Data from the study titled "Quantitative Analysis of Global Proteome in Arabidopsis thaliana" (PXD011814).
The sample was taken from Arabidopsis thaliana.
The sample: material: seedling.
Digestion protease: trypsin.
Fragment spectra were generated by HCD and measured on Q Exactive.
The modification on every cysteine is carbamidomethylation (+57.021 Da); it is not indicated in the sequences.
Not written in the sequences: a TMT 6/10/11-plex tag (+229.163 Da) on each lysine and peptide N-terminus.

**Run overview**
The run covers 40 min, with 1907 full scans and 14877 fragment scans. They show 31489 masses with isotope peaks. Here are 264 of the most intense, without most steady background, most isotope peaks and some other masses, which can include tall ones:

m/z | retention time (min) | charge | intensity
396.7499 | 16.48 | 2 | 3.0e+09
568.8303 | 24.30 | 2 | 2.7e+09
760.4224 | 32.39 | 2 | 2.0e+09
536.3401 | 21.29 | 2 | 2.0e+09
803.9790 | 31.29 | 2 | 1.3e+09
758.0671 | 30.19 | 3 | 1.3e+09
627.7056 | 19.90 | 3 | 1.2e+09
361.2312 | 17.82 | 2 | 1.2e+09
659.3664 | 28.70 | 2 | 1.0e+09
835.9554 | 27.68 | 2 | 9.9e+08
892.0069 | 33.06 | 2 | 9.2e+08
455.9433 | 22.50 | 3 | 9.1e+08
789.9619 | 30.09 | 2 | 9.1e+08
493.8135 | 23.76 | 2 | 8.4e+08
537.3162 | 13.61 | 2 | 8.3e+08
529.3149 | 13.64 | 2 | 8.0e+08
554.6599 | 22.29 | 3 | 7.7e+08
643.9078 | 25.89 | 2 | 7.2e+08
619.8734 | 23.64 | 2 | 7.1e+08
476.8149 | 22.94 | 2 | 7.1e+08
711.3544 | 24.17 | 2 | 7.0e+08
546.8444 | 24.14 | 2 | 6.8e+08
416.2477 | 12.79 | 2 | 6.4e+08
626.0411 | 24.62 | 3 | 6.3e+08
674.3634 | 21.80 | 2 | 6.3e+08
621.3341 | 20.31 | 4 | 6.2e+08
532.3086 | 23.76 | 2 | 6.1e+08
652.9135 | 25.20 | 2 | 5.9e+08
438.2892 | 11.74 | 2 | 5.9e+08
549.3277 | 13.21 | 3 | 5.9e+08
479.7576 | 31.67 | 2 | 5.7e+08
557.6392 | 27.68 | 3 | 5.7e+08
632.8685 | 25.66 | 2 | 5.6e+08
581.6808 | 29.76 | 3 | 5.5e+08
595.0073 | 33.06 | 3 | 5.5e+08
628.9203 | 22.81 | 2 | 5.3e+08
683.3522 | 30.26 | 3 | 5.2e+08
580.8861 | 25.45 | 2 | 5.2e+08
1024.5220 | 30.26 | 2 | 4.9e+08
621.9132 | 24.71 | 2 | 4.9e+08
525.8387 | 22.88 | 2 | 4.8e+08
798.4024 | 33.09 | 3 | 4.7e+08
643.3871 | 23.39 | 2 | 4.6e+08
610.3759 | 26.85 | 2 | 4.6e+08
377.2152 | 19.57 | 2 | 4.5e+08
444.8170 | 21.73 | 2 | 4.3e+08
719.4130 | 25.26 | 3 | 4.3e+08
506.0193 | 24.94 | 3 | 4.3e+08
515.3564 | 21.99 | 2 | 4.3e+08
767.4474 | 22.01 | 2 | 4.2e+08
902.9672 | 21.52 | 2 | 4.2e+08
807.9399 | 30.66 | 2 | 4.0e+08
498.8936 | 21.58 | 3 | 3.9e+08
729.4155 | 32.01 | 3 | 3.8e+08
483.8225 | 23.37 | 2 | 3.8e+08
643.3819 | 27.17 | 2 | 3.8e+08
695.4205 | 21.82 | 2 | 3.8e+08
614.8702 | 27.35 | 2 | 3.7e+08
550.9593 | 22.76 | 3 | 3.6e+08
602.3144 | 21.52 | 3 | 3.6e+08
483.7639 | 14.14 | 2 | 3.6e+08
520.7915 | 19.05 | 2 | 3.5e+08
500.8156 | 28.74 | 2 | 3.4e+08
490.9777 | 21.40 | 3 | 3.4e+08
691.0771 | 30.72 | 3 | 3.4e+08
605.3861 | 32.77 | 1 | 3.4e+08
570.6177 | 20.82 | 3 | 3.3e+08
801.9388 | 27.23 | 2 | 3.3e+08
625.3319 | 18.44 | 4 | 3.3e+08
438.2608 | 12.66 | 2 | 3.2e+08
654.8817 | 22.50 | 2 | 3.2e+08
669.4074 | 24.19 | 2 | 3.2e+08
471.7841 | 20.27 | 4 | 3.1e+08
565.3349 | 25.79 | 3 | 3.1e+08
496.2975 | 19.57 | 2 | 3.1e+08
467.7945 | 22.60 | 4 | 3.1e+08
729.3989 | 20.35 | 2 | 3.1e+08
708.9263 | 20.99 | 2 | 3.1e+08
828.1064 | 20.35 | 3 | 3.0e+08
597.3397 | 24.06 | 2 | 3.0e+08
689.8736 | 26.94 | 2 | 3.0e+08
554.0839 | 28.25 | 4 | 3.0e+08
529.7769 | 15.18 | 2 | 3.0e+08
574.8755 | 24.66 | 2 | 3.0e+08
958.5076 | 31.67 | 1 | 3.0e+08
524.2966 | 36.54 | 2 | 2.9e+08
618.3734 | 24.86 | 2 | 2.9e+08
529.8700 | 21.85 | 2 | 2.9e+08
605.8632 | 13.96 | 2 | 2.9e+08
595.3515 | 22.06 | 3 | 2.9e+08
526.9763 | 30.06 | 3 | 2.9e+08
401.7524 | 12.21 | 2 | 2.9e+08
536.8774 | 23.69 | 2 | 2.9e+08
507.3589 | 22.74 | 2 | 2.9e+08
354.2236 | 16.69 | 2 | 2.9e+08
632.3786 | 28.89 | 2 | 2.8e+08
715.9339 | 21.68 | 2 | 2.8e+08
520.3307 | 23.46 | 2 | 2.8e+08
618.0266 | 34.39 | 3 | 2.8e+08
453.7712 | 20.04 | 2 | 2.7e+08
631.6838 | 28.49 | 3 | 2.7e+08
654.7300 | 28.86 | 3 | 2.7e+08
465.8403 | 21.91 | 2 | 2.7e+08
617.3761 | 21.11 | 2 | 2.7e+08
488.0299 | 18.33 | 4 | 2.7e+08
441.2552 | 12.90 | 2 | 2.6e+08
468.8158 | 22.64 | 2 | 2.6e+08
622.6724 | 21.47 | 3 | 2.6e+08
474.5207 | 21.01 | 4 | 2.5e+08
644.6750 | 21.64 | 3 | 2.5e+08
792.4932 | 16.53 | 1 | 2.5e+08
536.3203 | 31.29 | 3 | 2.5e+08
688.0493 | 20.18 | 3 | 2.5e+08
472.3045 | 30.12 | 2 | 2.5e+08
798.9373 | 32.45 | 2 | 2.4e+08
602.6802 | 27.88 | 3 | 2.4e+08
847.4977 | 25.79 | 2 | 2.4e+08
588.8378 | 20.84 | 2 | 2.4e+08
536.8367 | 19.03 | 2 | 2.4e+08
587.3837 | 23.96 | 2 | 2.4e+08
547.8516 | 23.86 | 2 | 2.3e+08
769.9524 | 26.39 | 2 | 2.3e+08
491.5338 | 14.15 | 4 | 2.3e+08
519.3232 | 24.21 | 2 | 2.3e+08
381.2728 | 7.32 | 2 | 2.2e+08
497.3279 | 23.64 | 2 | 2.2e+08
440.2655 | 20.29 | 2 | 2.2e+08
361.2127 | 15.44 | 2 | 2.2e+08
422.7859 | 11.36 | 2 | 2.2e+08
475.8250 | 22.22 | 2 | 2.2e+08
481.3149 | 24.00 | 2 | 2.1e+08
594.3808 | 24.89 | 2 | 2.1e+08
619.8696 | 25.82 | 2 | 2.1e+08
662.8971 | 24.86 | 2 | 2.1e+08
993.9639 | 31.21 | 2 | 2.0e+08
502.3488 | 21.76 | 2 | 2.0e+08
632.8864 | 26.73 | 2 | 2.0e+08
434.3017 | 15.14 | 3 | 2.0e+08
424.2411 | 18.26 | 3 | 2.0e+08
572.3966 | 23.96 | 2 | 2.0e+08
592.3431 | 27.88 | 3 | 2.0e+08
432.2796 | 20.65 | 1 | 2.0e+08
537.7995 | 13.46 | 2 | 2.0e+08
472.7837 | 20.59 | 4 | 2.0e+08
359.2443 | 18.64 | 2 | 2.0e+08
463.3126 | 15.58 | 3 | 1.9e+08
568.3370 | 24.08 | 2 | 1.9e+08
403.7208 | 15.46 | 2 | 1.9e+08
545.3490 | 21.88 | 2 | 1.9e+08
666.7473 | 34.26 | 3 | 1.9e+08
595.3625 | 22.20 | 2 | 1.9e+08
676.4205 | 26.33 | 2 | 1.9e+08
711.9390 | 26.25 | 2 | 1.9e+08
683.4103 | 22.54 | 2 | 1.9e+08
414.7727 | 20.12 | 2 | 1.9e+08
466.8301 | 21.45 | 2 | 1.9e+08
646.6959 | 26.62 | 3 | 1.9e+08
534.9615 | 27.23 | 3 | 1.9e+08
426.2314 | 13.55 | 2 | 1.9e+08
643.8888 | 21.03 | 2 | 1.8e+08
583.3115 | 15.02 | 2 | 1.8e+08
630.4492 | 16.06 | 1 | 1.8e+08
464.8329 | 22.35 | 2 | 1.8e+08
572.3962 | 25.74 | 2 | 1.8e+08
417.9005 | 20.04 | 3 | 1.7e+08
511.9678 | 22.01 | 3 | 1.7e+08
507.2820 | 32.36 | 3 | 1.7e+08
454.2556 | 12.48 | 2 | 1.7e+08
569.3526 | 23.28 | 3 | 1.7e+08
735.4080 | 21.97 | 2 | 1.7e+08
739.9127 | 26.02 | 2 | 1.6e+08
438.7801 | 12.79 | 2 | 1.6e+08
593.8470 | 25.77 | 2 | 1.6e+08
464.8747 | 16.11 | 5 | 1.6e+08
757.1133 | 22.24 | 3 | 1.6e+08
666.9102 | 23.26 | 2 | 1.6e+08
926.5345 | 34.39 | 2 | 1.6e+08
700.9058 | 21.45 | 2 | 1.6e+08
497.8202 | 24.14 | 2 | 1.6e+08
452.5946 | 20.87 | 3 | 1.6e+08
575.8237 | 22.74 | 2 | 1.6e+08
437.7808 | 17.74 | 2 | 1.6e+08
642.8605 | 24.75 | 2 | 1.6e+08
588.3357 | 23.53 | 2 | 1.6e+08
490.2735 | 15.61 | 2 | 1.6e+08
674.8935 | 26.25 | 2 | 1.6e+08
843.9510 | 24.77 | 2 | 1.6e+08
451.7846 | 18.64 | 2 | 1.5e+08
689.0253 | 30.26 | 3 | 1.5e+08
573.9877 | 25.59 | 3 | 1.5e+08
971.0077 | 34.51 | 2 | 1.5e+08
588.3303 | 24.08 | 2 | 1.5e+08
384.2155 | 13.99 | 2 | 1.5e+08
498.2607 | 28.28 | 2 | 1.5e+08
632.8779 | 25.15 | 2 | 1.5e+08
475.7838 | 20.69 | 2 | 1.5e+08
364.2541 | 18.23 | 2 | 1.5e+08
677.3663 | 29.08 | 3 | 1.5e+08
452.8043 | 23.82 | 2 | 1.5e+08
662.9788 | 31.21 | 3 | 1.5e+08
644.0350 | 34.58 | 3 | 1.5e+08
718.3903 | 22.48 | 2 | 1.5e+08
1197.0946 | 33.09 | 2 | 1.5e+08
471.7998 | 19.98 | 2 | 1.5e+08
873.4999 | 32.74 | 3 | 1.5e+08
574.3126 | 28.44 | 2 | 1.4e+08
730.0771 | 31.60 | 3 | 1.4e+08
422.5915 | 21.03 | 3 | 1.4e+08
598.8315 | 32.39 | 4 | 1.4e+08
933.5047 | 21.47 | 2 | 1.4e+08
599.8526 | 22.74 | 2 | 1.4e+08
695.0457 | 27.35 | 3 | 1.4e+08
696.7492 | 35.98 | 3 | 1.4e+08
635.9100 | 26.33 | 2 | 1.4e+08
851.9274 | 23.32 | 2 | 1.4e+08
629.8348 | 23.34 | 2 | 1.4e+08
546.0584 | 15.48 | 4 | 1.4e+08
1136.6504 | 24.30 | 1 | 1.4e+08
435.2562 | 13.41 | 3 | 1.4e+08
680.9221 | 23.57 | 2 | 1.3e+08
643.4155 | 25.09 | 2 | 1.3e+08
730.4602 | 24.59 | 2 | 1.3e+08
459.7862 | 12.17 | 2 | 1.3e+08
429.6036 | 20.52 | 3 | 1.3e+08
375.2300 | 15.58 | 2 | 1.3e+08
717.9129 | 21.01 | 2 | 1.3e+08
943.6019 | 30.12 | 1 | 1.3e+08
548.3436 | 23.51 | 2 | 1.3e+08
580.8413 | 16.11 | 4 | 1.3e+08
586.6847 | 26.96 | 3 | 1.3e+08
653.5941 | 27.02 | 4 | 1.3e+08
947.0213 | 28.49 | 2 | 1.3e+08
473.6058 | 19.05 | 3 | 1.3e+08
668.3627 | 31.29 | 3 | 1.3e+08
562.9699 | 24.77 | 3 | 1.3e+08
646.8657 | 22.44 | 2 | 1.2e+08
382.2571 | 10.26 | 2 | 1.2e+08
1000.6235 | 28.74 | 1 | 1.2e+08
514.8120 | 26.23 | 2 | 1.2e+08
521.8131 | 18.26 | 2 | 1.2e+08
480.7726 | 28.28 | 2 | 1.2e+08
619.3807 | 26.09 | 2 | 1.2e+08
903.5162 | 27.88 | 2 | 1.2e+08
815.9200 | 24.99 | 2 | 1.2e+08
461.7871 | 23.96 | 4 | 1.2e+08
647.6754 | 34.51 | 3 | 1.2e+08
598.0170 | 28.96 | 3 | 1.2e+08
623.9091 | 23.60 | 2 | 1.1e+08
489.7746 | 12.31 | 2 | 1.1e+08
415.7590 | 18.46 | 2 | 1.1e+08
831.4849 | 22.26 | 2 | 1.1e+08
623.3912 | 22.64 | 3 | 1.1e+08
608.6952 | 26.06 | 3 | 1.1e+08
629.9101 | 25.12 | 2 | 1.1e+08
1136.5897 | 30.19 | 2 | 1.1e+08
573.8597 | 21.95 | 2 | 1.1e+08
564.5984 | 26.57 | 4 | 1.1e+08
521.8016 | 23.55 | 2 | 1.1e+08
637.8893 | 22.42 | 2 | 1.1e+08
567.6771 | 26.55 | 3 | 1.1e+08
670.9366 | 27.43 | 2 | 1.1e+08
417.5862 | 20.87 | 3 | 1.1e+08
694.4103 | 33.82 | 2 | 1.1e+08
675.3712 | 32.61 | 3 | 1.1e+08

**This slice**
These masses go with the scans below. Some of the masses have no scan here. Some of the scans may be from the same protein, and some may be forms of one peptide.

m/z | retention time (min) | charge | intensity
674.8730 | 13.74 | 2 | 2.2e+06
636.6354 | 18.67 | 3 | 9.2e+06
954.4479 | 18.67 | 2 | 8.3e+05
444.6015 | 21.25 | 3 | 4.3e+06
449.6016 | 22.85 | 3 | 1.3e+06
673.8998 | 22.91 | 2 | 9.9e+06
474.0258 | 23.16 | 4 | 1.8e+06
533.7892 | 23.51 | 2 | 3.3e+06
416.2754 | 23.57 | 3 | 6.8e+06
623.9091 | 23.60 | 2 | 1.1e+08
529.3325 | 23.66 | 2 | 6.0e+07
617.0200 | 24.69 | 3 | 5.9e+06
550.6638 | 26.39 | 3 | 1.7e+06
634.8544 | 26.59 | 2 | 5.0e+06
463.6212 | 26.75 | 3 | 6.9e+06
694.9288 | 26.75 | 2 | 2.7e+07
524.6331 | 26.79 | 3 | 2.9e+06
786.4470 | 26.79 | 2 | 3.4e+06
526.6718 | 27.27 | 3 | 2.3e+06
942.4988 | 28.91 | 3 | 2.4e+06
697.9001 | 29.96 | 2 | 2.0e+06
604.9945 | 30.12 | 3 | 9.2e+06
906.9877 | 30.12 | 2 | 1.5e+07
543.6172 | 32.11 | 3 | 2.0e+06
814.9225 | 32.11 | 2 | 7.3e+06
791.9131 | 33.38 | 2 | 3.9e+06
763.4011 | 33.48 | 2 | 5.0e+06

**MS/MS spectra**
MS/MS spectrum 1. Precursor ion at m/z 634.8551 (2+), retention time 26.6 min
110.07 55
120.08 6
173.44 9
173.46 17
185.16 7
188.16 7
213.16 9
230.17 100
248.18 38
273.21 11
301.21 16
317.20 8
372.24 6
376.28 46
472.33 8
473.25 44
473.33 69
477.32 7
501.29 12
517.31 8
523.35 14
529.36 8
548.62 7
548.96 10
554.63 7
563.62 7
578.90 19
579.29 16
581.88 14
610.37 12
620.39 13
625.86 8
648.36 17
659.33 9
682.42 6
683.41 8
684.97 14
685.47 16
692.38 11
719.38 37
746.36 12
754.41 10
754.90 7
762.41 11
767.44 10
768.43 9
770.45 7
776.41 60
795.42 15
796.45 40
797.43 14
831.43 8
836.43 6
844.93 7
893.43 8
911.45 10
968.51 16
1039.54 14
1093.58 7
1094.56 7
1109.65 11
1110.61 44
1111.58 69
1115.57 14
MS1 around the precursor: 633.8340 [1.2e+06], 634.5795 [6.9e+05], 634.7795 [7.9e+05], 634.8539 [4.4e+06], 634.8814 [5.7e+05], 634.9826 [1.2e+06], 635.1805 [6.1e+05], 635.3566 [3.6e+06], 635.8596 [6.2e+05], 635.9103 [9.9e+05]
Suggested sequence: AGDWSFK (very likely, 95%)
Interpreted peaks: 376.28: y1+; 523.35: y2+; 610.37: y3+; 796.45: y4+; 968.51: y6+; 301.21: b1+; 473.25: b3+; 659.33: b4+; 746.36: b5+; 893.43: b6+; 273.21: a1+; 625.86: p-H2O++; 120.08: imm(F); 230.17: tag ion

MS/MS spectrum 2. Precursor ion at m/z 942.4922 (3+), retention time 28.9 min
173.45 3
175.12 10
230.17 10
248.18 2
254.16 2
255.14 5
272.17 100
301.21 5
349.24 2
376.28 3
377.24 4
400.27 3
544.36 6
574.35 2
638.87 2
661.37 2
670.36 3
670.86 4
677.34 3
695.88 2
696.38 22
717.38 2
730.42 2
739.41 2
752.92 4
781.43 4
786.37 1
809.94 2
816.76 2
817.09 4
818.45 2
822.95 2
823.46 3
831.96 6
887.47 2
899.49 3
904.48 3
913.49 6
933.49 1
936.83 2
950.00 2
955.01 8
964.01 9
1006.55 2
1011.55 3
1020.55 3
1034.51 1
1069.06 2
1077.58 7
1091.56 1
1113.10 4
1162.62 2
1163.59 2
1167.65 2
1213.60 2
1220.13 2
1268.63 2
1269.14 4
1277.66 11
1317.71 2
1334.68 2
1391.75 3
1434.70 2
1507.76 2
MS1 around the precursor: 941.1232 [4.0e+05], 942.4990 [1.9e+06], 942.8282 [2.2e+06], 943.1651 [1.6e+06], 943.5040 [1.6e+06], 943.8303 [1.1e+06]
Suggested sequence: AVFNKEEDIGTYTINAVDDPR (near certain, 99%)
Interpreted peaks: 175.12: y1+; 272.17: y2+; 786.37: y7+; 1434.70: y13+; 1213.60: y19++; 301.21: b1+; 400.27: b2+; 574.35: b6++; 638.87: b7++; 1391.75: b8+; 696.38: b8++; 752.92: b9++; 781.43: b10++; 831.96: b11++; 913.49: b12++; 964.01: b13++; 1020.55: b14++; 1077.58: b15++; 1113.10: b16++; 1162.62: b17++; 1220.13: b18++; 1277.66: b19++; 254.16: y2-H2O+; 255.14: y2-NH3+; 822.95: b11-H2O++; 904.48: b12-H2O++; 955.01: b13-H2O++; 1011.55: b14-H2O++; 1069.06: b15-NH3++; 1269.14: b19-NH3++; 230.17: tag ion; 823.46: b11-H2O++ M+1

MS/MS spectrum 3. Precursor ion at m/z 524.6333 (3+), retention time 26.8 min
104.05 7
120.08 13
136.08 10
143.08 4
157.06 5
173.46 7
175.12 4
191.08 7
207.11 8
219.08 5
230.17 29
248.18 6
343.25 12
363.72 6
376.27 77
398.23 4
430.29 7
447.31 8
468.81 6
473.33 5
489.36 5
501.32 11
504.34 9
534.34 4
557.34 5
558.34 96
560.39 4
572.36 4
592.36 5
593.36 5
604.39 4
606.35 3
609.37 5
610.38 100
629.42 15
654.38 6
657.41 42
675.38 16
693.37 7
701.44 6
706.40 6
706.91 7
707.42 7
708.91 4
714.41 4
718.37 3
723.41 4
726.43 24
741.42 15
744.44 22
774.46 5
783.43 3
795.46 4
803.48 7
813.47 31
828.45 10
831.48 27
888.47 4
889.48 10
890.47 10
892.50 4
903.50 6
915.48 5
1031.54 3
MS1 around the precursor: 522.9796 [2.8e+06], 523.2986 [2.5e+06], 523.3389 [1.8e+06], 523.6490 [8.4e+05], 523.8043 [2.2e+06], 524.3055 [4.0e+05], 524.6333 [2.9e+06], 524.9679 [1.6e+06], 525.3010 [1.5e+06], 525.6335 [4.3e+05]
Suggested sequence: ISAGVSSMSFK (near certain, 99%)
Interpreted peaks: 376.27: y1+; 610.38: y3+; 741.42: y4+; 828.45: y5+; 915.48: y6+; 343.25: b1+; 430.29: b2+; 501.32: b3+; 558.34: b4+; 657.41: b5+; 744.44: b6+; 831.48: b7+; 592.36: y3-H2O+; 723.41: y4-H2O+; 726.43: b6-H2O+; 813.47: b7-H2O+; 1031.54: b9-H2O+; 473.33: a3+; 629.42: a5+; 803.48: a7+; 191.08: int(SM-CO); 219.08: int(SM); 104.05: imm(M); 120.08: imm(F); 230.17: tag ion

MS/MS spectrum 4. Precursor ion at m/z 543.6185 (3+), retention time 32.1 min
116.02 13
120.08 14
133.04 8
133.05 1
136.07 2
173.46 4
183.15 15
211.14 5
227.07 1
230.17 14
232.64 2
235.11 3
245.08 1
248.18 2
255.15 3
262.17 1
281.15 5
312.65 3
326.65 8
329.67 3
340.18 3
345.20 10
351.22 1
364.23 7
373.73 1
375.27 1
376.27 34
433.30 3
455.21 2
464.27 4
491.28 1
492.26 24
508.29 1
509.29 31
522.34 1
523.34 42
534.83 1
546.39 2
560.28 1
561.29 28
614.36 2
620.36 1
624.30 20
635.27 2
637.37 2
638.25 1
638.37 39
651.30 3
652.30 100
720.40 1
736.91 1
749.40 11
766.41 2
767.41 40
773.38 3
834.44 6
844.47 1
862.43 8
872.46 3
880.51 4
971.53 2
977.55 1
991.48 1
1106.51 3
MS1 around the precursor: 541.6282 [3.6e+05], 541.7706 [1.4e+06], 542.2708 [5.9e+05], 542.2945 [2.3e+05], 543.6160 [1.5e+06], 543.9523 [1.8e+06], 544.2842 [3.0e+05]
Suggested sequence: DFCPLEDFK (near certain, 99%)
Interpreted peaks: 376.27: y1+; 523.34: y2+; 262.17: y2++; 638.37: y3+; 767.41: y4+; 880.51: y5+; 977.55: y6+; 345.20: b1+; 492.26: b2+; 652.30: b3+; 862.43: b5+; 991.48: b6+; 1106.51: b7+; 620.36: y3-H2O+; 749.40: y4-H2O+; 560.28: y7-H2O++; 464.27: a2+; 624.30: a3+; 834.44: a5+; 183.15: int(PL-CO); 211.14: int(PL); 227.07: int(ED-H2O); 245.08: int(ED); 340.18: int(PLE); 455.21: int(PLED); 120.08: imm(F); 133.04: imm(C(cam)); 230.17: tag ion

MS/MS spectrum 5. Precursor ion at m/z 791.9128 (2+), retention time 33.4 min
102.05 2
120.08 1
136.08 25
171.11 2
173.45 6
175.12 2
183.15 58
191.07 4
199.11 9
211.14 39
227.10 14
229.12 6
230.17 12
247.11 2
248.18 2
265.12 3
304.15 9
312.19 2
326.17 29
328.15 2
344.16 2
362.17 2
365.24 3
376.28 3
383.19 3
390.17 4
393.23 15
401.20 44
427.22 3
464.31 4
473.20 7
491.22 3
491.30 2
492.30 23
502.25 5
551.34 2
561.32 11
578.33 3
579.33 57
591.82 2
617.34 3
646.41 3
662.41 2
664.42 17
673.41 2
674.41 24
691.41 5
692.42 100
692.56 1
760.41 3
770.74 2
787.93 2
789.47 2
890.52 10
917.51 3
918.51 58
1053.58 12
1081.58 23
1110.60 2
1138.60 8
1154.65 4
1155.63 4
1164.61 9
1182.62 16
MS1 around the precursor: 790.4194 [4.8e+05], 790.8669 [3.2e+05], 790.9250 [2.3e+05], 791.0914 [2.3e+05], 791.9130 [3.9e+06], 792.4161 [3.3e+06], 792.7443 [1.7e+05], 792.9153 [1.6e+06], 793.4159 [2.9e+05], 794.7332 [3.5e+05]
Suggested sequence: YVSLPEYTPLDG (near certain, 99%)
Interpreted peaks: 191.07: y2+; 304.15: y3+; 401.20: y4+; 502.25: y5+; 393.23: b1+; 492.30: b2+; 579.33: b3+; 692.42: b4+; 789.47: b5+; 918.51: b6+; 1081.58: b7+; 1182.62: b8+; 383.19: y4-H2O+; 561.32: b3-H2O+; 674.41: b4-H2O+; 1164.61: b8-H2O+; 365.24: a1+; 464.31: a2+; 551.34: a3+; 664.42: a4+; 890.52: a6+; 1053.58: a7+; 171.11: int(TP-CO); 183.15: int(LP-CO); 199.11: int(TP); 211.14: int(LP); 227.10: int(PE); 229.12: int(LD); 247.11: int(YT-H2O); 265.12: int(YT); 312.19: int(TPL); 326.17: int(PLD); 344.16: int(YTP-H2O); 362.17: int(YTP); 390.17: int(PEY); 427.22: int(SLPE); 491.22: int(PEYT); 102.05: imm(E); 136.08: imm(Y); 230.17: tag ion

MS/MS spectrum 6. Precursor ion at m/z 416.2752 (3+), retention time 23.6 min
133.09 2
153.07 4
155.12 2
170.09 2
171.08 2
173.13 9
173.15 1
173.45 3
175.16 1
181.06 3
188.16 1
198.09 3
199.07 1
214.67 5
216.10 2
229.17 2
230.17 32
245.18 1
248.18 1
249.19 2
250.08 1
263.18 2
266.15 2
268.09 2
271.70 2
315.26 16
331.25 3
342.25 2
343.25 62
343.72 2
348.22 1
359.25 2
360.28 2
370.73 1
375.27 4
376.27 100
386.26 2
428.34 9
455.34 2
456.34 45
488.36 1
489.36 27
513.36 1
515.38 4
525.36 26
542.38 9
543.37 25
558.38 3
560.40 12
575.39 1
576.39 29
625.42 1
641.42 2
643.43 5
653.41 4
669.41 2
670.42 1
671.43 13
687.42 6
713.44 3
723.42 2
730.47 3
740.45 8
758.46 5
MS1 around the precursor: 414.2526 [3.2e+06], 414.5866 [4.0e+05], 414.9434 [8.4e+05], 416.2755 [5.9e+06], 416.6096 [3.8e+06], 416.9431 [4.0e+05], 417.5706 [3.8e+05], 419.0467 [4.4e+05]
Suggested sequence: LLSQSLK (likely, 70%); or LISQSLK (long shot, 30%)
These differ only by I and L, which have the same mass.
Interpreted peaks, taking the likeliest candidate: 376.27: y1+; 489.36: y2+; 245.18: y2++; 576.39: y3+; 343.25: b1+; 456.34: b2+; 543.37: b3+; 671.43: b4+; 758.46: b5+; 359.25: y1-NH3+; 558.38: y3-H2O+; 687.42: y4-NH3+; 343.72: y4-H2O++; 525.36: b3-H2O+; 653.41: b4-H2O+; 740.45: b5-H2O+; 315.26: a1+; 428.34: a2+; 515.38: a3+; 643.43: a4+; 730.47: a5+; 198.09: int(SQ-H2O); 216.10: int(SQ); 230.17: tag ion

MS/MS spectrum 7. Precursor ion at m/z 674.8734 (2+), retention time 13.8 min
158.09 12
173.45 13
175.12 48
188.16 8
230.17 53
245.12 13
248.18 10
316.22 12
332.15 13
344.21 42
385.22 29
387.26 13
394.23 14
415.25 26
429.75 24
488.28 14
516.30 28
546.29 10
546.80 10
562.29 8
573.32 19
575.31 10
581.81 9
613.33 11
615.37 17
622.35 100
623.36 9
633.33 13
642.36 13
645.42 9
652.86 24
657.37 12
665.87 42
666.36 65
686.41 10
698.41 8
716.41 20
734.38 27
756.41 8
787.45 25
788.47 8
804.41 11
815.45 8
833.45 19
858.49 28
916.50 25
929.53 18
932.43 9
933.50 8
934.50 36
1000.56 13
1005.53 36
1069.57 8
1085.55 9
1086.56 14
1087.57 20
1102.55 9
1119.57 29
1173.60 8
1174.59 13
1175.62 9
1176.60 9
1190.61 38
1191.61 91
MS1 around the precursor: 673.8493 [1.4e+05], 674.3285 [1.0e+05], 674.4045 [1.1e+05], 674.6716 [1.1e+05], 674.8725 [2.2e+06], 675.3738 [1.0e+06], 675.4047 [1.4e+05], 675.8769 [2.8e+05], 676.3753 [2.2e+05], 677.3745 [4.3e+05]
Suggested sequence: NATVTAAAASSR (near certain, 99%)
Interpreted peaks: 175.12: y1+; 562.29: y6+; 633.33: y7+; 734.38: y8+; 833.45: y9+; 934.50: y10+; 1005.53: y11+; 344.21: b1+; 415.25: b2+; 516.30: b3+; 615.37: b4+; 716.41: b5+; 787.45: b6+; 858.49: b7+; 929.53: b8+; 1000.56: b9+; 158.09: y1-NH3+; 245.12: y2-NH3+; 332.15: y3-NH3+; 698.41: b5-H2O+; 1069.57: b10-H2O+; 316.22: a1+; 387.26: a2+; 665.87: p-H2O++; 666.36: p-NH3++; 230.17: tag ion

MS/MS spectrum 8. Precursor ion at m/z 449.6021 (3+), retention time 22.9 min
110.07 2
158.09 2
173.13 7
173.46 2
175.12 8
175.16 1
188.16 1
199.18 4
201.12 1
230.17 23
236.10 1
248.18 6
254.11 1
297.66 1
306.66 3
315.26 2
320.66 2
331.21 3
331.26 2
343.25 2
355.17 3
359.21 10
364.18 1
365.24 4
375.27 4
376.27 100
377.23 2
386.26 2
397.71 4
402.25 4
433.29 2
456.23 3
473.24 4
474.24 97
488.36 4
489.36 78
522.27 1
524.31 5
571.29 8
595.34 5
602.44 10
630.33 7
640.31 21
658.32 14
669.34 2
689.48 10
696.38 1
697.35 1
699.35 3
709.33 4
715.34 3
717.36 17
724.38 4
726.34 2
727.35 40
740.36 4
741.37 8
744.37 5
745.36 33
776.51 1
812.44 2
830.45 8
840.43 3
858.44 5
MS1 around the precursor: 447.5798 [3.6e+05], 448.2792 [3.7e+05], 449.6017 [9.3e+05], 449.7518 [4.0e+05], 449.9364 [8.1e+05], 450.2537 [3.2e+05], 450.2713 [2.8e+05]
Suggested sequence: EDPSSLIK (near certain, 99%)
Interpreted peaks: 376.27: y1+; 489.36: y2+; 602.44: y3+; 689.48: y4+; 776.51: y5+; 359.21: b1+; 474.24: b2+; 571.29: b3+; 658.32: b4+; 745.36: b5+; 858.44: b6+; 456.23: b2-H2O+; 640.31: b4-H2O+; 727.35: b5-H2O+; 840.43: b6-H2O+; 331.21: a1+; 630.33: a4+; 717.36: a5+; 830.45: a6+; 173.13: int(SL-CO); 201.12: int(SL); 230.17: tag ion

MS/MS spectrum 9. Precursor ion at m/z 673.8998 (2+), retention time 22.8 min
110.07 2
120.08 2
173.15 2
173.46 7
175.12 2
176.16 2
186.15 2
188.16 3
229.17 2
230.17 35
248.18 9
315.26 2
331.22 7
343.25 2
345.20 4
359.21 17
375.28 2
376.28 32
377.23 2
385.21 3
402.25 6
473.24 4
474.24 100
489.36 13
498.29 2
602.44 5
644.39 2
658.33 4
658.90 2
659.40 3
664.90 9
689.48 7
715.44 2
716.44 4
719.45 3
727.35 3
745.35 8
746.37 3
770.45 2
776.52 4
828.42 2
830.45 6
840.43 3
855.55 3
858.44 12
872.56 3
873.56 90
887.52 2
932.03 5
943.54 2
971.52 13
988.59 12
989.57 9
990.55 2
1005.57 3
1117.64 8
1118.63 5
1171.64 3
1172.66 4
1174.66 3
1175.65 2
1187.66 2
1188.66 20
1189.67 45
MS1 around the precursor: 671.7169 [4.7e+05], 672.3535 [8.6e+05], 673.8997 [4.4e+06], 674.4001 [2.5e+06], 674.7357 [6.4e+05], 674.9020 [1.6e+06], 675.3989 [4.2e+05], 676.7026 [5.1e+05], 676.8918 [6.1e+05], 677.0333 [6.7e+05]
The same neutral mass as scan 8, in a different charge state and at about the same time. The peaks in common include scan 8's b4+, b5+, b6+, y1+, y2+, y3+, y4+ and y5+.
Suggested sequence: EDPSSLIK (near certain, 99%)
Interpreted peaks: 376.28: y1+; 489.36: y2+; 602.44: y3+; 689.48: y4+; 776.52: y5+; 873.56: y6+; 988.59: y7+; 359.21: b1+; 474.24: b2+; 658.33: b4+; 745.35: b5+; 858.44: b6+; 971.52: b7+; 855.55: y6-H2O+; 727.35: b5-H2O+; 840.43: b6-H2O+; 331.22: a1+; 830.45: a6+; 664.90: p-H2O++; 385.21: int(PSSL); 498.29: int(PSSLI); 230.17: tag ion

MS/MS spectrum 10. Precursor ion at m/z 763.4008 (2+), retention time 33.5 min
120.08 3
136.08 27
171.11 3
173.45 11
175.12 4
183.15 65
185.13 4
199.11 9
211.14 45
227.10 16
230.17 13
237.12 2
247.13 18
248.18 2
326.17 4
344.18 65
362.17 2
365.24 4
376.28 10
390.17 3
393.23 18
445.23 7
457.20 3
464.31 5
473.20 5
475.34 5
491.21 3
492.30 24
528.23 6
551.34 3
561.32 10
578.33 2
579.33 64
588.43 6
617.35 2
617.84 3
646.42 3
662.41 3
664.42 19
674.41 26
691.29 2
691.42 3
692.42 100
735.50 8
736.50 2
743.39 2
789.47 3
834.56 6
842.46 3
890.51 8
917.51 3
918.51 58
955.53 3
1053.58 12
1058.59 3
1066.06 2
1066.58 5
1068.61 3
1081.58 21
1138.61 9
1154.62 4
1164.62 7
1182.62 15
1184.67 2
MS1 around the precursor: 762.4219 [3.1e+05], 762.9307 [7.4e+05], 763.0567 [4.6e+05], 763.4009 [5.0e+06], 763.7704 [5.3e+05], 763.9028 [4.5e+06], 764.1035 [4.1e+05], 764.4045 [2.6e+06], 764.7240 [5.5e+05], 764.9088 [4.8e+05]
Relative to scan 5, this peptide measures about 57.02 Da lighter. Shared peaks include scan 5's b1+, b2+, b3+, b4+, b5+, b6+, b7+ and b8+. Shifted by that mass: that scan's y3+ to 247.13 (y2+ here), y4+ to 344.18 (y3+ here), y5+ to 445.23 (y4+ here).
Suggested sequence: YVSLPEYTPLD (near certain, 99%)
Interpreted peaks: 247.13: y2+; 344.18: y3+; 445.23: y4+; 393.23: b1+; 492.30: b2+; 579.33: b3+; 692.42: b4+; 789.47: b5+; 918.51: b6+; 1081.58: b7+; 1182.62: b8+; 326.17: y3-H2O+; 561.32: b3-H2O+; 674.41: b4-H2O+; 1164.62: b8-H2O+; 365.24: a1+; 464.31: a2+; 551.34: a3+; 664.42: a4+; 890.51: a6+; 1053.58: a7+; 1154.62: a8+; 171.11: int(TP-CO); 183.15: int(LP-CO); 199.11: int(TP); 211.14: int(LP); 227.10: int(PE); 362.17: int(YTP); 390.17: int(PEY); 491.21: int(PEYT); 136.08: imm(Y); 230.17: tag ion

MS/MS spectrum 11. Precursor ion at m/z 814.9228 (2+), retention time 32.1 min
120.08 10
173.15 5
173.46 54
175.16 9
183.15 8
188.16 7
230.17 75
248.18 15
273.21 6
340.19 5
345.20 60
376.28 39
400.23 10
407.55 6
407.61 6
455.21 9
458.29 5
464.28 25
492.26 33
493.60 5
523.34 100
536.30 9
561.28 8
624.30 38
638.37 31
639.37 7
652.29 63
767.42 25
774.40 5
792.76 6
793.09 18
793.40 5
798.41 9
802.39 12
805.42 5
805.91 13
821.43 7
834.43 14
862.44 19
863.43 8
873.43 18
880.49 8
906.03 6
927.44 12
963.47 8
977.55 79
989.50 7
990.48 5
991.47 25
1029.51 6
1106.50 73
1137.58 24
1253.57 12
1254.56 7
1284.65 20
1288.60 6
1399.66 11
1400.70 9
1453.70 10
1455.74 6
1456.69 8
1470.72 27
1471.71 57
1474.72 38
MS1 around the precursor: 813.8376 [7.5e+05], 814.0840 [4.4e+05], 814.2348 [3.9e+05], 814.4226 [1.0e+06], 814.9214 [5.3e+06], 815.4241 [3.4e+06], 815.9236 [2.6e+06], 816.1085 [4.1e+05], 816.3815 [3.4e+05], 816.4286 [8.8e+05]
The same neutral mass as scan 4, at another charge and at about the same time. The peaks in common include that scan's b6+, b7+, y1+, y2+, y3+, y4+, y5+ and y6+.
Suggested sequence: DFCPLEDFK (near certain, 99%)
Interpreted peaks: 376.28: y1+; 523.34: y2+; 638.37: y3+; 767.42: y4+; 880.49: y5+; 977.55: y6+; 1137.58: y7+; 1284.65: y8+; 345.20: b1+; 492.26: b2+; 652.29: b3+; 991.47: b6+; 1106.50: b7+; 1253.57: b8+; 624.30: a3+; 805.91: p-H2O++; 340.19: int(PLE); 455.21: int(PLED); 120.08: imm(F); 230.17: tag ion

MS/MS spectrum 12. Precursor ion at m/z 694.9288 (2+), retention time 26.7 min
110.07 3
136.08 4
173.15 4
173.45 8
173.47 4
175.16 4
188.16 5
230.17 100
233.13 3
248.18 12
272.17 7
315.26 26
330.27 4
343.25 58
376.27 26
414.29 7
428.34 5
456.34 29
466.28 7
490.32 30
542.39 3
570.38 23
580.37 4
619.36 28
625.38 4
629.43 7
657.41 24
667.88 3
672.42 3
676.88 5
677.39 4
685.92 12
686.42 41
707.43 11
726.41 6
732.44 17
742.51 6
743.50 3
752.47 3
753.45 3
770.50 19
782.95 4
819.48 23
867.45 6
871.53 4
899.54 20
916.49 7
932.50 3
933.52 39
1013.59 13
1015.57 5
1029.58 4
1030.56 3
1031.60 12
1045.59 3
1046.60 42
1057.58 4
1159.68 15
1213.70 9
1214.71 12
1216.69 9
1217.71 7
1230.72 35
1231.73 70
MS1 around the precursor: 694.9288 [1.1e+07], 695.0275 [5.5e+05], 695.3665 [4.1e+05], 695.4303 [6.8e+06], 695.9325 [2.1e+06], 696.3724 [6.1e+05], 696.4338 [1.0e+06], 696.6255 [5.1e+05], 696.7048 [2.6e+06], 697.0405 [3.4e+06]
Suggested sequence: LLNSIENK (near certain, 99%)
Interpreted peaks: 376.27: y1+; 490.32: y2+; 619.36: y3+; 732.44: y4+; 819.48: y5+; 933.52: y6+; 1046.60: y7+; 343.25: b1+; 456.34: b2+; 570.38: b3+; 657.41: b4+; 770.50: b5+; 899.54: b6+; 1013.59: b7+; 916.49: y6-NH3+; 1029.58: y7-NH3+; 315.26: a1+; 428.34: a2+; 542.39: a3+; 685.92: p-H2O++; 686.42: p-NH3++; 230.17: tag ion

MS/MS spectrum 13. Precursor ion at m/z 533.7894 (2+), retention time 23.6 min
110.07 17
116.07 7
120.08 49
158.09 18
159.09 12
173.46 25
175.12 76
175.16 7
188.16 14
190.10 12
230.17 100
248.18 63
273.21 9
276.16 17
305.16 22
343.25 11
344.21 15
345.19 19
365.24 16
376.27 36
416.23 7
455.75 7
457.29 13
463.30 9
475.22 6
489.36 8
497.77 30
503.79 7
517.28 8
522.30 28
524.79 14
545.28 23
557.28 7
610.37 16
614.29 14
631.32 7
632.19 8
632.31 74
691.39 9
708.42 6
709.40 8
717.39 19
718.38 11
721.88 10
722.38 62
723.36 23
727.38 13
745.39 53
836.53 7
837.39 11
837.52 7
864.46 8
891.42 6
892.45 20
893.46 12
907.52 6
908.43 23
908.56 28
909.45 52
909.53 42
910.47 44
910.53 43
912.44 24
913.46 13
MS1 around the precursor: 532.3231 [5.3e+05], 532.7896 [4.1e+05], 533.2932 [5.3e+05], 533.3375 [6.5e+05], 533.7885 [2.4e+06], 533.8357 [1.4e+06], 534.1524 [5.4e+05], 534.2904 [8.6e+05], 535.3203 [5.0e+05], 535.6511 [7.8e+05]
Suggested sequence: DAESLFR (very likely, 95%)
Interpreted peaks: 175.12: y1+; 522.30: y4+; 722.38: y6+; 345.19: b1+; 416.23: b2+; 545.28: b3+; 632.31: b4+; 745.39: b5+; 892.45: b6+; 158.09: y1-NH3+; 305.16: y2-NH3+; 614.29: b4-H2O+; 727.38: b5-H2O+; 517.28: a3+; 717.39: a5+; 524.79: p-H2O++; 120.08: imm(F); 230.17: tag ion

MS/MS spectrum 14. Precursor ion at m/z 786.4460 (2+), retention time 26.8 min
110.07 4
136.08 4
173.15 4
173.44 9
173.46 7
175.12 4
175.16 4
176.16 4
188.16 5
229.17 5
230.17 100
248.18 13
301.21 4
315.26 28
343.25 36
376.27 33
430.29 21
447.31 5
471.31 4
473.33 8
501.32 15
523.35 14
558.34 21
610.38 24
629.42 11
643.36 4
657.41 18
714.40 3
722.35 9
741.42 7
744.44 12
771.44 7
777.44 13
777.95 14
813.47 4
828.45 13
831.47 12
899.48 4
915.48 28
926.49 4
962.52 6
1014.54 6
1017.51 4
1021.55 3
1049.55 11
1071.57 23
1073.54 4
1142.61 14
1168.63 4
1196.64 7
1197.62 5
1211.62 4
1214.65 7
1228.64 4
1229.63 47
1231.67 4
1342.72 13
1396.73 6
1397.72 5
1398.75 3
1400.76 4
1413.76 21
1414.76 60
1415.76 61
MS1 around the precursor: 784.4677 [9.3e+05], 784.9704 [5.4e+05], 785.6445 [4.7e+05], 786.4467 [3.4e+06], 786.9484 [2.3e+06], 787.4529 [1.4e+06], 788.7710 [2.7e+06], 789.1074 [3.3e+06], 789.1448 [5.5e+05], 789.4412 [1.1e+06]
Same neutral mass as scan 3, at another charge and at about the same time. The peaks in common include that scan's b5+, b6+, b7+, y1+, y3+, y4+, y5+ and y6+.
Suggested sequence: ISAGVSSMSFK (near certain, 99%)
Interpreted peaks: 376.27: y1+; 523.35: y2+; 610.38: y3+; 741.42: y4+; 828.45: y5+; 915.48: y6+; 1014.54: y7+; 1071.57: y8+; 1142.61: y9+; 1229.63: y10+; 343.25: b1+; 430.29: b2+; 501.32: b3+; 558.34: b4+; 657.41: b5+; 744.44: b6+; 831.47: b7+; 962.52: b8+; 1049.55: b9+; 1211.62: y10-H2O+; 813.47: b7-H2O+; 315.26: a1+; 473.33: a3+; 629.42: a5+; 1021.55: a9+; 777.44: p-H2O++; 230.17: tag ion

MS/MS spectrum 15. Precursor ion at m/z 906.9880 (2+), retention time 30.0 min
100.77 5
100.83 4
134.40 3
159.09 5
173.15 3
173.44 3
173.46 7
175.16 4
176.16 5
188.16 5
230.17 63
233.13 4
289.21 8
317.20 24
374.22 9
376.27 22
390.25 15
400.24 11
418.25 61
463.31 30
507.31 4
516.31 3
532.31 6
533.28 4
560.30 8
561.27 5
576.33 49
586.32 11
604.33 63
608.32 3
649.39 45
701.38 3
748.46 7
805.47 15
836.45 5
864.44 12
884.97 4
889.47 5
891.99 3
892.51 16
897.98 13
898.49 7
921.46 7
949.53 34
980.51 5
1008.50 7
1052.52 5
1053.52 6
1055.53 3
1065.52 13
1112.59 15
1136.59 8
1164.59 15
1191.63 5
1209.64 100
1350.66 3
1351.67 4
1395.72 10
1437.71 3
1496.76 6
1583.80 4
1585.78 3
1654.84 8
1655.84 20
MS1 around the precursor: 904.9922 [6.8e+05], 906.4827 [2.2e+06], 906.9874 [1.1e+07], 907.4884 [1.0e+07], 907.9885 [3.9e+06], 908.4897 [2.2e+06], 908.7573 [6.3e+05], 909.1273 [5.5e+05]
Suggested sequence: STWPYGSGVWSK (near certain, 99%)
Interpreted peaks: 376.27: y1+; 463.31: y2+; 649.39: y3+; 748.46: y4+; 805.47: y5+; 892.51: y6+; 949.53: y7+; 1112.59: y8+; 1209.64: y9+; 1395.72: y10+; 1496.76: y11+; 317.20: b1+; 418.25: b2+; 604.33: b3+; 701.38: b4+; 864.44: b5+; 921.46: b6+; 1008.50: b7+; 1065.52: b8+; 1164.59: b9+; 1350.66: b10+; 1437.71: b11+; 1191.63: y9-H2O+; 400.24: b2-H2O+; 586.32: b3-H2O+; 289.21: a1+; 390.25: a2+; 576.33: a3+; 836.45: a5+; 980.51: a7+; 1136.59: a9+; 897.98: p-H2O++; 159.09: imm(W); 230.17: tag ion; 1351.67: b10+ M+1

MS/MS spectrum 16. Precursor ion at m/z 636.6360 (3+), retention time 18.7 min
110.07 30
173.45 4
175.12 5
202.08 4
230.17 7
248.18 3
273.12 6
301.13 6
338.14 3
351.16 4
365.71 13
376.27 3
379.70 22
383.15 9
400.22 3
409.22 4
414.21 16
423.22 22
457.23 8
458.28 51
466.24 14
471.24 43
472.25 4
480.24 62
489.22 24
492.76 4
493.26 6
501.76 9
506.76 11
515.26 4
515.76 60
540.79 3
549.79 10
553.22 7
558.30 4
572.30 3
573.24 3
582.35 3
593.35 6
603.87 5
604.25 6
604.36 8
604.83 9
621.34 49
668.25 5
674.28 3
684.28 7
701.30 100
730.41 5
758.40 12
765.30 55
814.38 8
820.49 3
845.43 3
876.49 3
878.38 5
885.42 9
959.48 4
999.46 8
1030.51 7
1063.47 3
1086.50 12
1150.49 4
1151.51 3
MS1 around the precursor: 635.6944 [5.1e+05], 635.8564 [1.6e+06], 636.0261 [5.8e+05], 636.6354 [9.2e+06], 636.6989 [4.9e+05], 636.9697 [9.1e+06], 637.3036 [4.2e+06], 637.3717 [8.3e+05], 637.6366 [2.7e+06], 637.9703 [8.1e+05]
Suggested sequence: IDYHSNAIPDM[Oxidation]ACR (near certain, 99%)
Interpreted peaks: 175.12: y1+; 553.22: y4+; 668.25: y5+; 765.30: y6+; 383.15: y6++; 878.38: y7+; 1063.47: y9+; 1150.49: y10+; 458.28: b2+; 621.34: b3+; 758.40: b4+; 379.70: b4++; 845.43: b5+; 423.22: b5++; 959.48: b6+; 480.24: b6++; 1030.51: b7+; 515.76: b7++; 572.30: b8++; 489.22: y4-CH4SO+; 604.25: y5-CH4SO+; 701.30: y6-CH4SO+; 351.16: y6-CH4SO++; 814.38: y7-CH4SO+; 885.42: y8-CH4SO+; 999.46: y9-CH4SO+; 1086.50: y10-CH4SO+; 414.21: b5-H2O++; 471.24: b6-H2O++; 506.76: b7-H2O++; 593.35: a3+; 730.41: a4+; 202.08: int(SN); 273.12: int(SNA); 301.13: int(YH); 110.07: imm(H); 230.17: tag ion

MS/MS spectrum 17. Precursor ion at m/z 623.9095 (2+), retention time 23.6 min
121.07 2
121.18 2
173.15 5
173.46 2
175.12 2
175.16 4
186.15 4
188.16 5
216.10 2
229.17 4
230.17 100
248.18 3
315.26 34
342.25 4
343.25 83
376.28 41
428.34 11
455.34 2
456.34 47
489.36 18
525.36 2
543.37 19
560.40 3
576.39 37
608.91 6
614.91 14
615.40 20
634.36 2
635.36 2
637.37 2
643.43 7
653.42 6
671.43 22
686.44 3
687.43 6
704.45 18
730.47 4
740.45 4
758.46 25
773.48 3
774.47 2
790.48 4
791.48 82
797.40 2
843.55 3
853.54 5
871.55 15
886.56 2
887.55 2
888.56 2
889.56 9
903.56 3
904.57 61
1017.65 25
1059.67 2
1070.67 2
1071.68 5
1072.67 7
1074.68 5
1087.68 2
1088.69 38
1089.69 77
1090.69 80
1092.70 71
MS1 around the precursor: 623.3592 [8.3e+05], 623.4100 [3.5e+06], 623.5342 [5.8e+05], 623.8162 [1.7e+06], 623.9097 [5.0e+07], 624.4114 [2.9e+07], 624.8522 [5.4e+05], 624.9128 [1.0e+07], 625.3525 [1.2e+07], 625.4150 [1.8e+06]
Suggested sequence: LLSQSLK (likely, 70%); or LISQSLK (long shot, 30%)
These differ only by I and L, which have the same mass.
Interpreted peaks, taking the likeliest candidate: 376.28: y1+; 489.36: y2+; 576.39: y3+; 704.45: y4+; 791.48: y5+; 904.57: y6+; 343.25: b1+; 456.34: b2+; 543.37: b3+; 671.43: b4+; 758.46: b5+; 871.55: b6+; 686.44: y4-H2O+; 687.43: y4-NH3+; 773.48: y5-H2O+; 886.56: y6-H2O+; 525.36: b3-H2O+; 653.42: b4-H2O+; 740.45: b5-H2O+; 853.54: b6-H2O+; 315.26: a1+; 428.34: a2+; 643.43: a4+; 730.47: a5+; 843.55: a6+; 614.91: p-H2O++; 615.40: p-NH3++; 216.10: int(SQ); 230.17: tag ion

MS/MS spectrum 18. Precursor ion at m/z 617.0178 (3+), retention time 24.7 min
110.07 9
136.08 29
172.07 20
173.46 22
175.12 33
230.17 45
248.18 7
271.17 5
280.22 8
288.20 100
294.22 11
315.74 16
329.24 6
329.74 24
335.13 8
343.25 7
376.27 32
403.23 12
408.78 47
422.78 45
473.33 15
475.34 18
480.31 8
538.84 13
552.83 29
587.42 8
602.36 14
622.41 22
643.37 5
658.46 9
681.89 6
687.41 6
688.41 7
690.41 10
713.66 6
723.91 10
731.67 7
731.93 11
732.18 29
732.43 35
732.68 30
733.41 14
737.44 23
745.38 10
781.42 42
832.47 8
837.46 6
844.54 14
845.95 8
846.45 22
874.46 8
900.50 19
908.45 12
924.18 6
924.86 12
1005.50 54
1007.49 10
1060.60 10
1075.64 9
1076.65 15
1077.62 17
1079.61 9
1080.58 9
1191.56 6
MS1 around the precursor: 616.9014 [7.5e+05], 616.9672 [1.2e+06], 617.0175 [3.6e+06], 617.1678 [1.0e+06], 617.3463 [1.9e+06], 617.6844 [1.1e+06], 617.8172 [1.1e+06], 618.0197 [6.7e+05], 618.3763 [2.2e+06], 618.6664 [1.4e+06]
Suggested sequence: KAWPYVQN[Deamidated]DLR (very likely, 95%)
Interpreted peaks: 175.12: y1+; 288.20: y2+; 403.23: y3+; 745.38: y6+; 908.45: y7+; 1005.50: y8+; 1191.56: y9+; 587.42: b1+; 294.22: b1++; 658.46: b2+; 329.74: b2++; 844.54: b3+; 422.78: b3++; 552.83: b5++; 602.36: b6++; 723.91: b8++; 781.42: b9++; 271.17: y2-NH3+; 136.08: imm(Y); 230.17: tag ion

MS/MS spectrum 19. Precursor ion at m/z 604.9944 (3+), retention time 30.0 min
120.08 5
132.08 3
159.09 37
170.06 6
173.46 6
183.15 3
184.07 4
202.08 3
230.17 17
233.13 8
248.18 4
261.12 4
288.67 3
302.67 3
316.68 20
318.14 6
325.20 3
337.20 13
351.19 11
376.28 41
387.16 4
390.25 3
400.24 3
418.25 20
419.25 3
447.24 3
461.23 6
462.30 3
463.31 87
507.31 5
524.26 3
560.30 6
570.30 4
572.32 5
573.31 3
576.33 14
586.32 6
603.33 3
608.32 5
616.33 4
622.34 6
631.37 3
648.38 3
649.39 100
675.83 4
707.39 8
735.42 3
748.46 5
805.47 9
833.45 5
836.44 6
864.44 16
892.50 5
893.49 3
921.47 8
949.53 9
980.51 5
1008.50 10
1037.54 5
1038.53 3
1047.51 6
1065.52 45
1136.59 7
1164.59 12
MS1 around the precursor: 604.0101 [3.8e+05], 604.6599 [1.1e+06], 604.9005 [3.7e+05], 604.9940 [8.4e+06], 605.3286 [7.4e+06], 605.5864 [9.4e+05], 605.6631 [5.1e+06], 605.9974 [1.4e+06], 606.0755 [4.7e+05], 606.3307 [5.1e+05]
The same neutral mass as scan 15, at another charge and at about the same time. Recurring here: that scan's b9+, y1+, y2+, y3+, y4+, y5+, y6+ and y7+.
Suggested sequence: STWPYGSGVWSK (near certain, 99%)
Interpreted peaks: 376.28: y1+; 463.31: y2+; 649.39: y3+; 325.20: y3++; 748.46: y4+; 805.47: y5+; 892.50: y6+; 949.53: y7+; 418.25: b2+; 864.44: b5+; 921.47: b6+; 1008.50: b7+; 1065.52: b8+; 1164.59: b9+; 316.68: y3-NH3++; 400.24: b2-H2O+; 586.32: b3-H2O+; 1047.51: b8-H2O+; 390.25: a2+; 576.33: a3+; 836.44: a5+; 1136.59: a9+; 184.07: int(GSG-H2O); 202.08: int(GSG); 233.13: int(PY-CO); 261.12: int(PY); 318.14: int(PYG); 159.09: imm(W); 230.17: tag ion

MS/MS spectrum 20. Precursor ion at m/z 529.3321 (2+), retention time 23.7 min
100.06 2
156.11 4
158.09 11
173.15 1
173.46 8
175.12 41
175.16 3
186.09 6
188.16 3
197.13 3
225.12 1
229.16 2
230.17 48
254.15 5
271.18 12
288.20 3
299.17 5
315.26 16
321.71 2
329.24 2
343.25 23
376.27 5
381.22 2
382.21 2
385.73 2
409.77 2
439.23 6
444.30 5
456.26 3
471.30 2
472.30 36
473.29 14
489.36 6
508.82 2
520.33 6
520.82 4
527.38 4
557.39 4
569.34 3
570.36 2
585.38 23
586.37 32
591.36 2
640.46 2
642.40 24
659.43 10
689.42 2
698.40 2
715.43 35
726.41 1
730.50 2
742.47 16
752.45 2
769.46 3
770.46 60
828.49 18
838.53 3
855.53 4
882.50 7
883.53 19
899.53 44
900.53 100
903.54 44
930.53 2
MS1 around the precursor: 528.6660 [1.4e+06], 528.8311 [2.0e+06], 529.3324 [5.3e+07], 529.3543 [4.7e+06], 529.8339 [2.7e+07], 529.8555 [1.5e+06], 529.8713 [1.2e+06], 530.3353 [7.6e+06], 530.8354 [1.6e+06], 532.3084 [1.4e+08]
Suggested sequence: LEIGQIR (likely, 80%); or LELGQLR (long shot, 5%)
These differ only by I and L, which have the same mass.
Interpreted peaks, taking the likeliest candidate: 175.12: y1+; 288.20: y2+; 586.37: y5+; 343.25: b1+; 472.30: b2+; 585.38: b3+; 642.40: b4+; 770.46: b5+; 158.09: y1-NH3+; 271.18: y2-NH3+; 456.26: y4-NH3+; 569.34: y5-NH3+; 752.45: b5-H2O+; 315.26: a1+; 444.30: a2+; 742.47: a5+; 520.33: p-H2O++; 186.09: int(GQ); 299.17: int(IGQ); 230.17: tag ion

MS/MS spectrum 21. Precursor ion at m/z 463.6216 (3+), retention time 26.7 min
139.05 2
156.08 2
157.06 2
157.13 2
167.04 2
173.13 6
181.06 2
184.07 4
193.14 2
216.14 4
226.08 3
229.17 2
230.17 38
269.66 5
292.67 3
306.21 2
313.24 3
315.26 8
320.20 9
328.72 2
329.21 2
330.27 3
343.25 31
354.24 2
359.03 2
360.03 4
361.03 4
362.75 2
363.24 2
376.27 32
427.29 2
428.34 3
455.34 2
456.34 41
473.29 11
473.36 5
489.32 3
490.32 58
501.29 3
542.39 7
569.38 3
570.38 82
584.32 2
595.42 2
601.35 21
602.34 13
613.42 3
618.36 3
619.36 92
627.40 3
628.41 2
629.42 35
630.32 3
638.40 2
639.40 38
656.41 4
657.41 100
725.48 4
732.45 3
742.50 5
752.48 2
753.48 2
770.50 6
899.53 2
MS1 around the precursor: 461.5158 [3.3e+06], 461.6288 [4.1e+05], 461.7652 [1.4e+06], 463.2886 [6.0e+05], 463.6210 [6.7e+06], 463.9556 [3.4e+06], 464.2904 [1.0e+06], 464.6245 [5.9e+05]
Same neutral mass as scan 12, in a different charge state and at about the same time. The peaks in common include that scan's b3+, b4+, b5+, b6+, y1+, y2+, y3+ and y4+.
Suggested sequence: LLNSIENK (near certain, 99%)
Interpreted peaks: 376.27: y1+; 490.32: y2+; 619.36: y3+; 732.45: y4+; 343.25: b1+; 456.34: b2+; 570.38: b3+; 657.41: b4+; 770.50: b5+; 899.53: b6+; 473.29: y2-NH3+; 601.35: y3-H2O+; 639.40: b4-H2O+; 752.48: b5-H2O+; 315.26: a1+; 428.34: a2+; 542.39: a3+; 629.42: a4+; 742.50: a5+; 230.17: tag ion

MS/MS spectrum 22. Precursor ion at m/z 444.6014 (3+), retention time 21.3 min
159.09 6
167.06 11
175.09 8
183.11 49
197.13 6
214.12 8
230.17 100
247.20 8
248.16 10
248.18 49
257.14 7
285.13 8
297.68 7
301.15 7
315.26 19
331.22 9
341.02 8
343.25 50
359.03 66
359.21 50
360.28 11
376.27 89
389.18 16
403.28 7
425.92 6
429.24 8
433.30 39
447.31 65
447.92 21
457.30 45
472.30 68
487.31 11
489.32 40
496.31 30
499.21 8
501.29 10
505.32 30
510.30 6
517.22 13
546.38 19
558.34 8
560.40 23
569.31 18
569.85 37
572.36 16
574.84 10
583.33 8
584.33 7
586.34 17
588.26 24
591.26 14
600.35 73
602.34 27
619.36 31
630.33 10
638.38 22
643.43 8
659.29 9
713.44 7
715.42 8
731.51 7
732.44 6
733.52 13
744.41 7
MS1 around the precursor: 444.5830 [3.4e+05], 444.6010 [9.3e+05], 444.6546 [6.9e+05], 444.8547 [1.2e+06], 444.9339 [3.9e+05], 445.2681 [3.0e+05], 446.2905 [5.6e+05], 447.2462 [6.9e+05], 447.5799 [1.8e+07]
Suggested sequence: ELQLNEK (very likely, 95%)
Interpreted peaks: 376.27: y1+; 505.32: y2+; 619.36: y3+; 732.44: y4+; 359.21: b1+; 472.30: b2+; 600.35: b3+; 713.44: b4+; 487.31: y2-H2O+; 602.34: y3-NH3+; 715.42: y4-NH3+; 583.33: b3-NH3+; 331.22: a1+; 572.36: a3+; 230.17: tag ion

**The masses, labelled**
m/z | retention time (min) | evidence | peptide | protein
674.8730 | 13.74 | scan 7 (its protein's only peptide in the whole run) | NATVTAAAASSR | hypothetical protein (A0A384LJL0) (rests on one peptide)
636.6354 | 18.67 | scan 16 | IDYHSNAIPDM[Oxidation]ACR | TS1
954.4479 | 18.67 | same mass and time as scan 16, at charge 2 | IDYHSNAIPDM[Oxidation]ACR | TS1
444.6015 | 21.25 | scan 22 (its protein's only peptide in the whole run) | ELQLNEK | CCB1 (rests on one peptide)
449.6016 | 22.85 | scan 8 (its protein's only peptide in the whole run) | EDPSSLIK | NAGK (rests on one peptide)
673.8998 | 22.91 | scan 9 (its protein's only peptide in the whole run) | EDPSSLIK | NAGK (rests on one peptide)
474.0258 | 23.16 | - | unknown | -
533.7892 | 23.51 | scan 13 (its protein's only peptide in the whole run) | DAESLFR | COG1 (rests on one peptide)
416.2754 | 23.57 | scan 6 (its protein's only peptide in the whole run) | LLSQSLK (I or L uncertain) | hypothetical protein (A0A7G2F177) (or a close relative) (rests on one peptide)
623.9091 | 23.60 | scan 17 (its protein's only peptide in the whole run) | LLSQSLK (I or L uncertain) | hypothetical protein (A0A7G2F177) (or a close relative) (rests on one peptide)
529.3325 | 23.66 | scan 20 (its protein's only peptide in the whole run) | LEIGQIR (I or L uncertain) | Dimethylallyl, adenosine tRNA methylthiotransferase (Q8VY70) (rests on one peptide)
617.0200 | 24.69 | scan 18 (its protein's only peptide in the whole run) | KAWPYVQN[Deamidated]DLR | PSBQ1 (or a close relative) (rests on one peptide)
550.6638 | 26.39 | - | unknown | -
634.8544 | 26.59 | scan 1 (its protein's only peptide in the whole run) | AGDWSFK | AT3g47831/T23J7 (Q94F43) (rests on one peptide)
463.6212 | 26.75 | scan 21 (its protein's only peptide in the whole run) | LLNSIENK | PAP9 (rests on one peptide)
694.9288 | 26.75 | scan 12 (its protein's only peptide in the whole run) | LLNSIENK | PAP9 (rests on one peptide)
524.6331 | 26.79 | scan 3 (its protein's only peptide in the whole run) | ISAGVSSMSFK | TOL1 (rests on one peptide)
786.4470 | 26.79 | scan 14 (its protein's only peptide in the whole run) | ISAGVSSMSFK | TOL1 (rests on one peptide)
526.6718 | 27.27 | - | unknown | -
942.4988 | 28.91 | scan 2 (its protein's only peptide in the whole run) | AVFNKEEDIGTYTINAVDDPR | PCBER1 (rests on one peptide)
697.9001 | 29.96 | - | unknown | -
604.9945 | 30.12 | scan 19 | STWPYGSGVWSK | TS1
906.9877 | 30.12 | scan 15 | STWPYGSGVWSK | TS1
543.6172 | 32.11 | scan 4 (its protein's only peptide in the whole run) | DFCPLEDFK | Multiple inositol polyphosphate phosphatase 1 (Q941B2) (rests on one peptide)
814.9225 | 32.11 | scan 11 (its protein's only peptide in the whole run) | DFCPLEDFK | Multiple inositol polyphosphate phosphatase 1 (Q941B2) (rests on one peptide)
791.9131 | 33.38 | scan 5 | YVSLPEYTPLDG | RNS2
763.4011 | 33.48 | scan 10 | YVSLPEYTPLD | RNS2

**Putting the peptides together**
- Scans 5 and 10: 2 peptides of Ribonuclease 2 (RNS2, P42814). These scans cover residues 234-245 of its 259 residues.
- Scans 15, 16 and 19: 2 peptides of Threonine synthase 1, chloroplastic (TS1, Q9S7B5). These scans cover residues 139-150 and 483-496 of its 526 residues.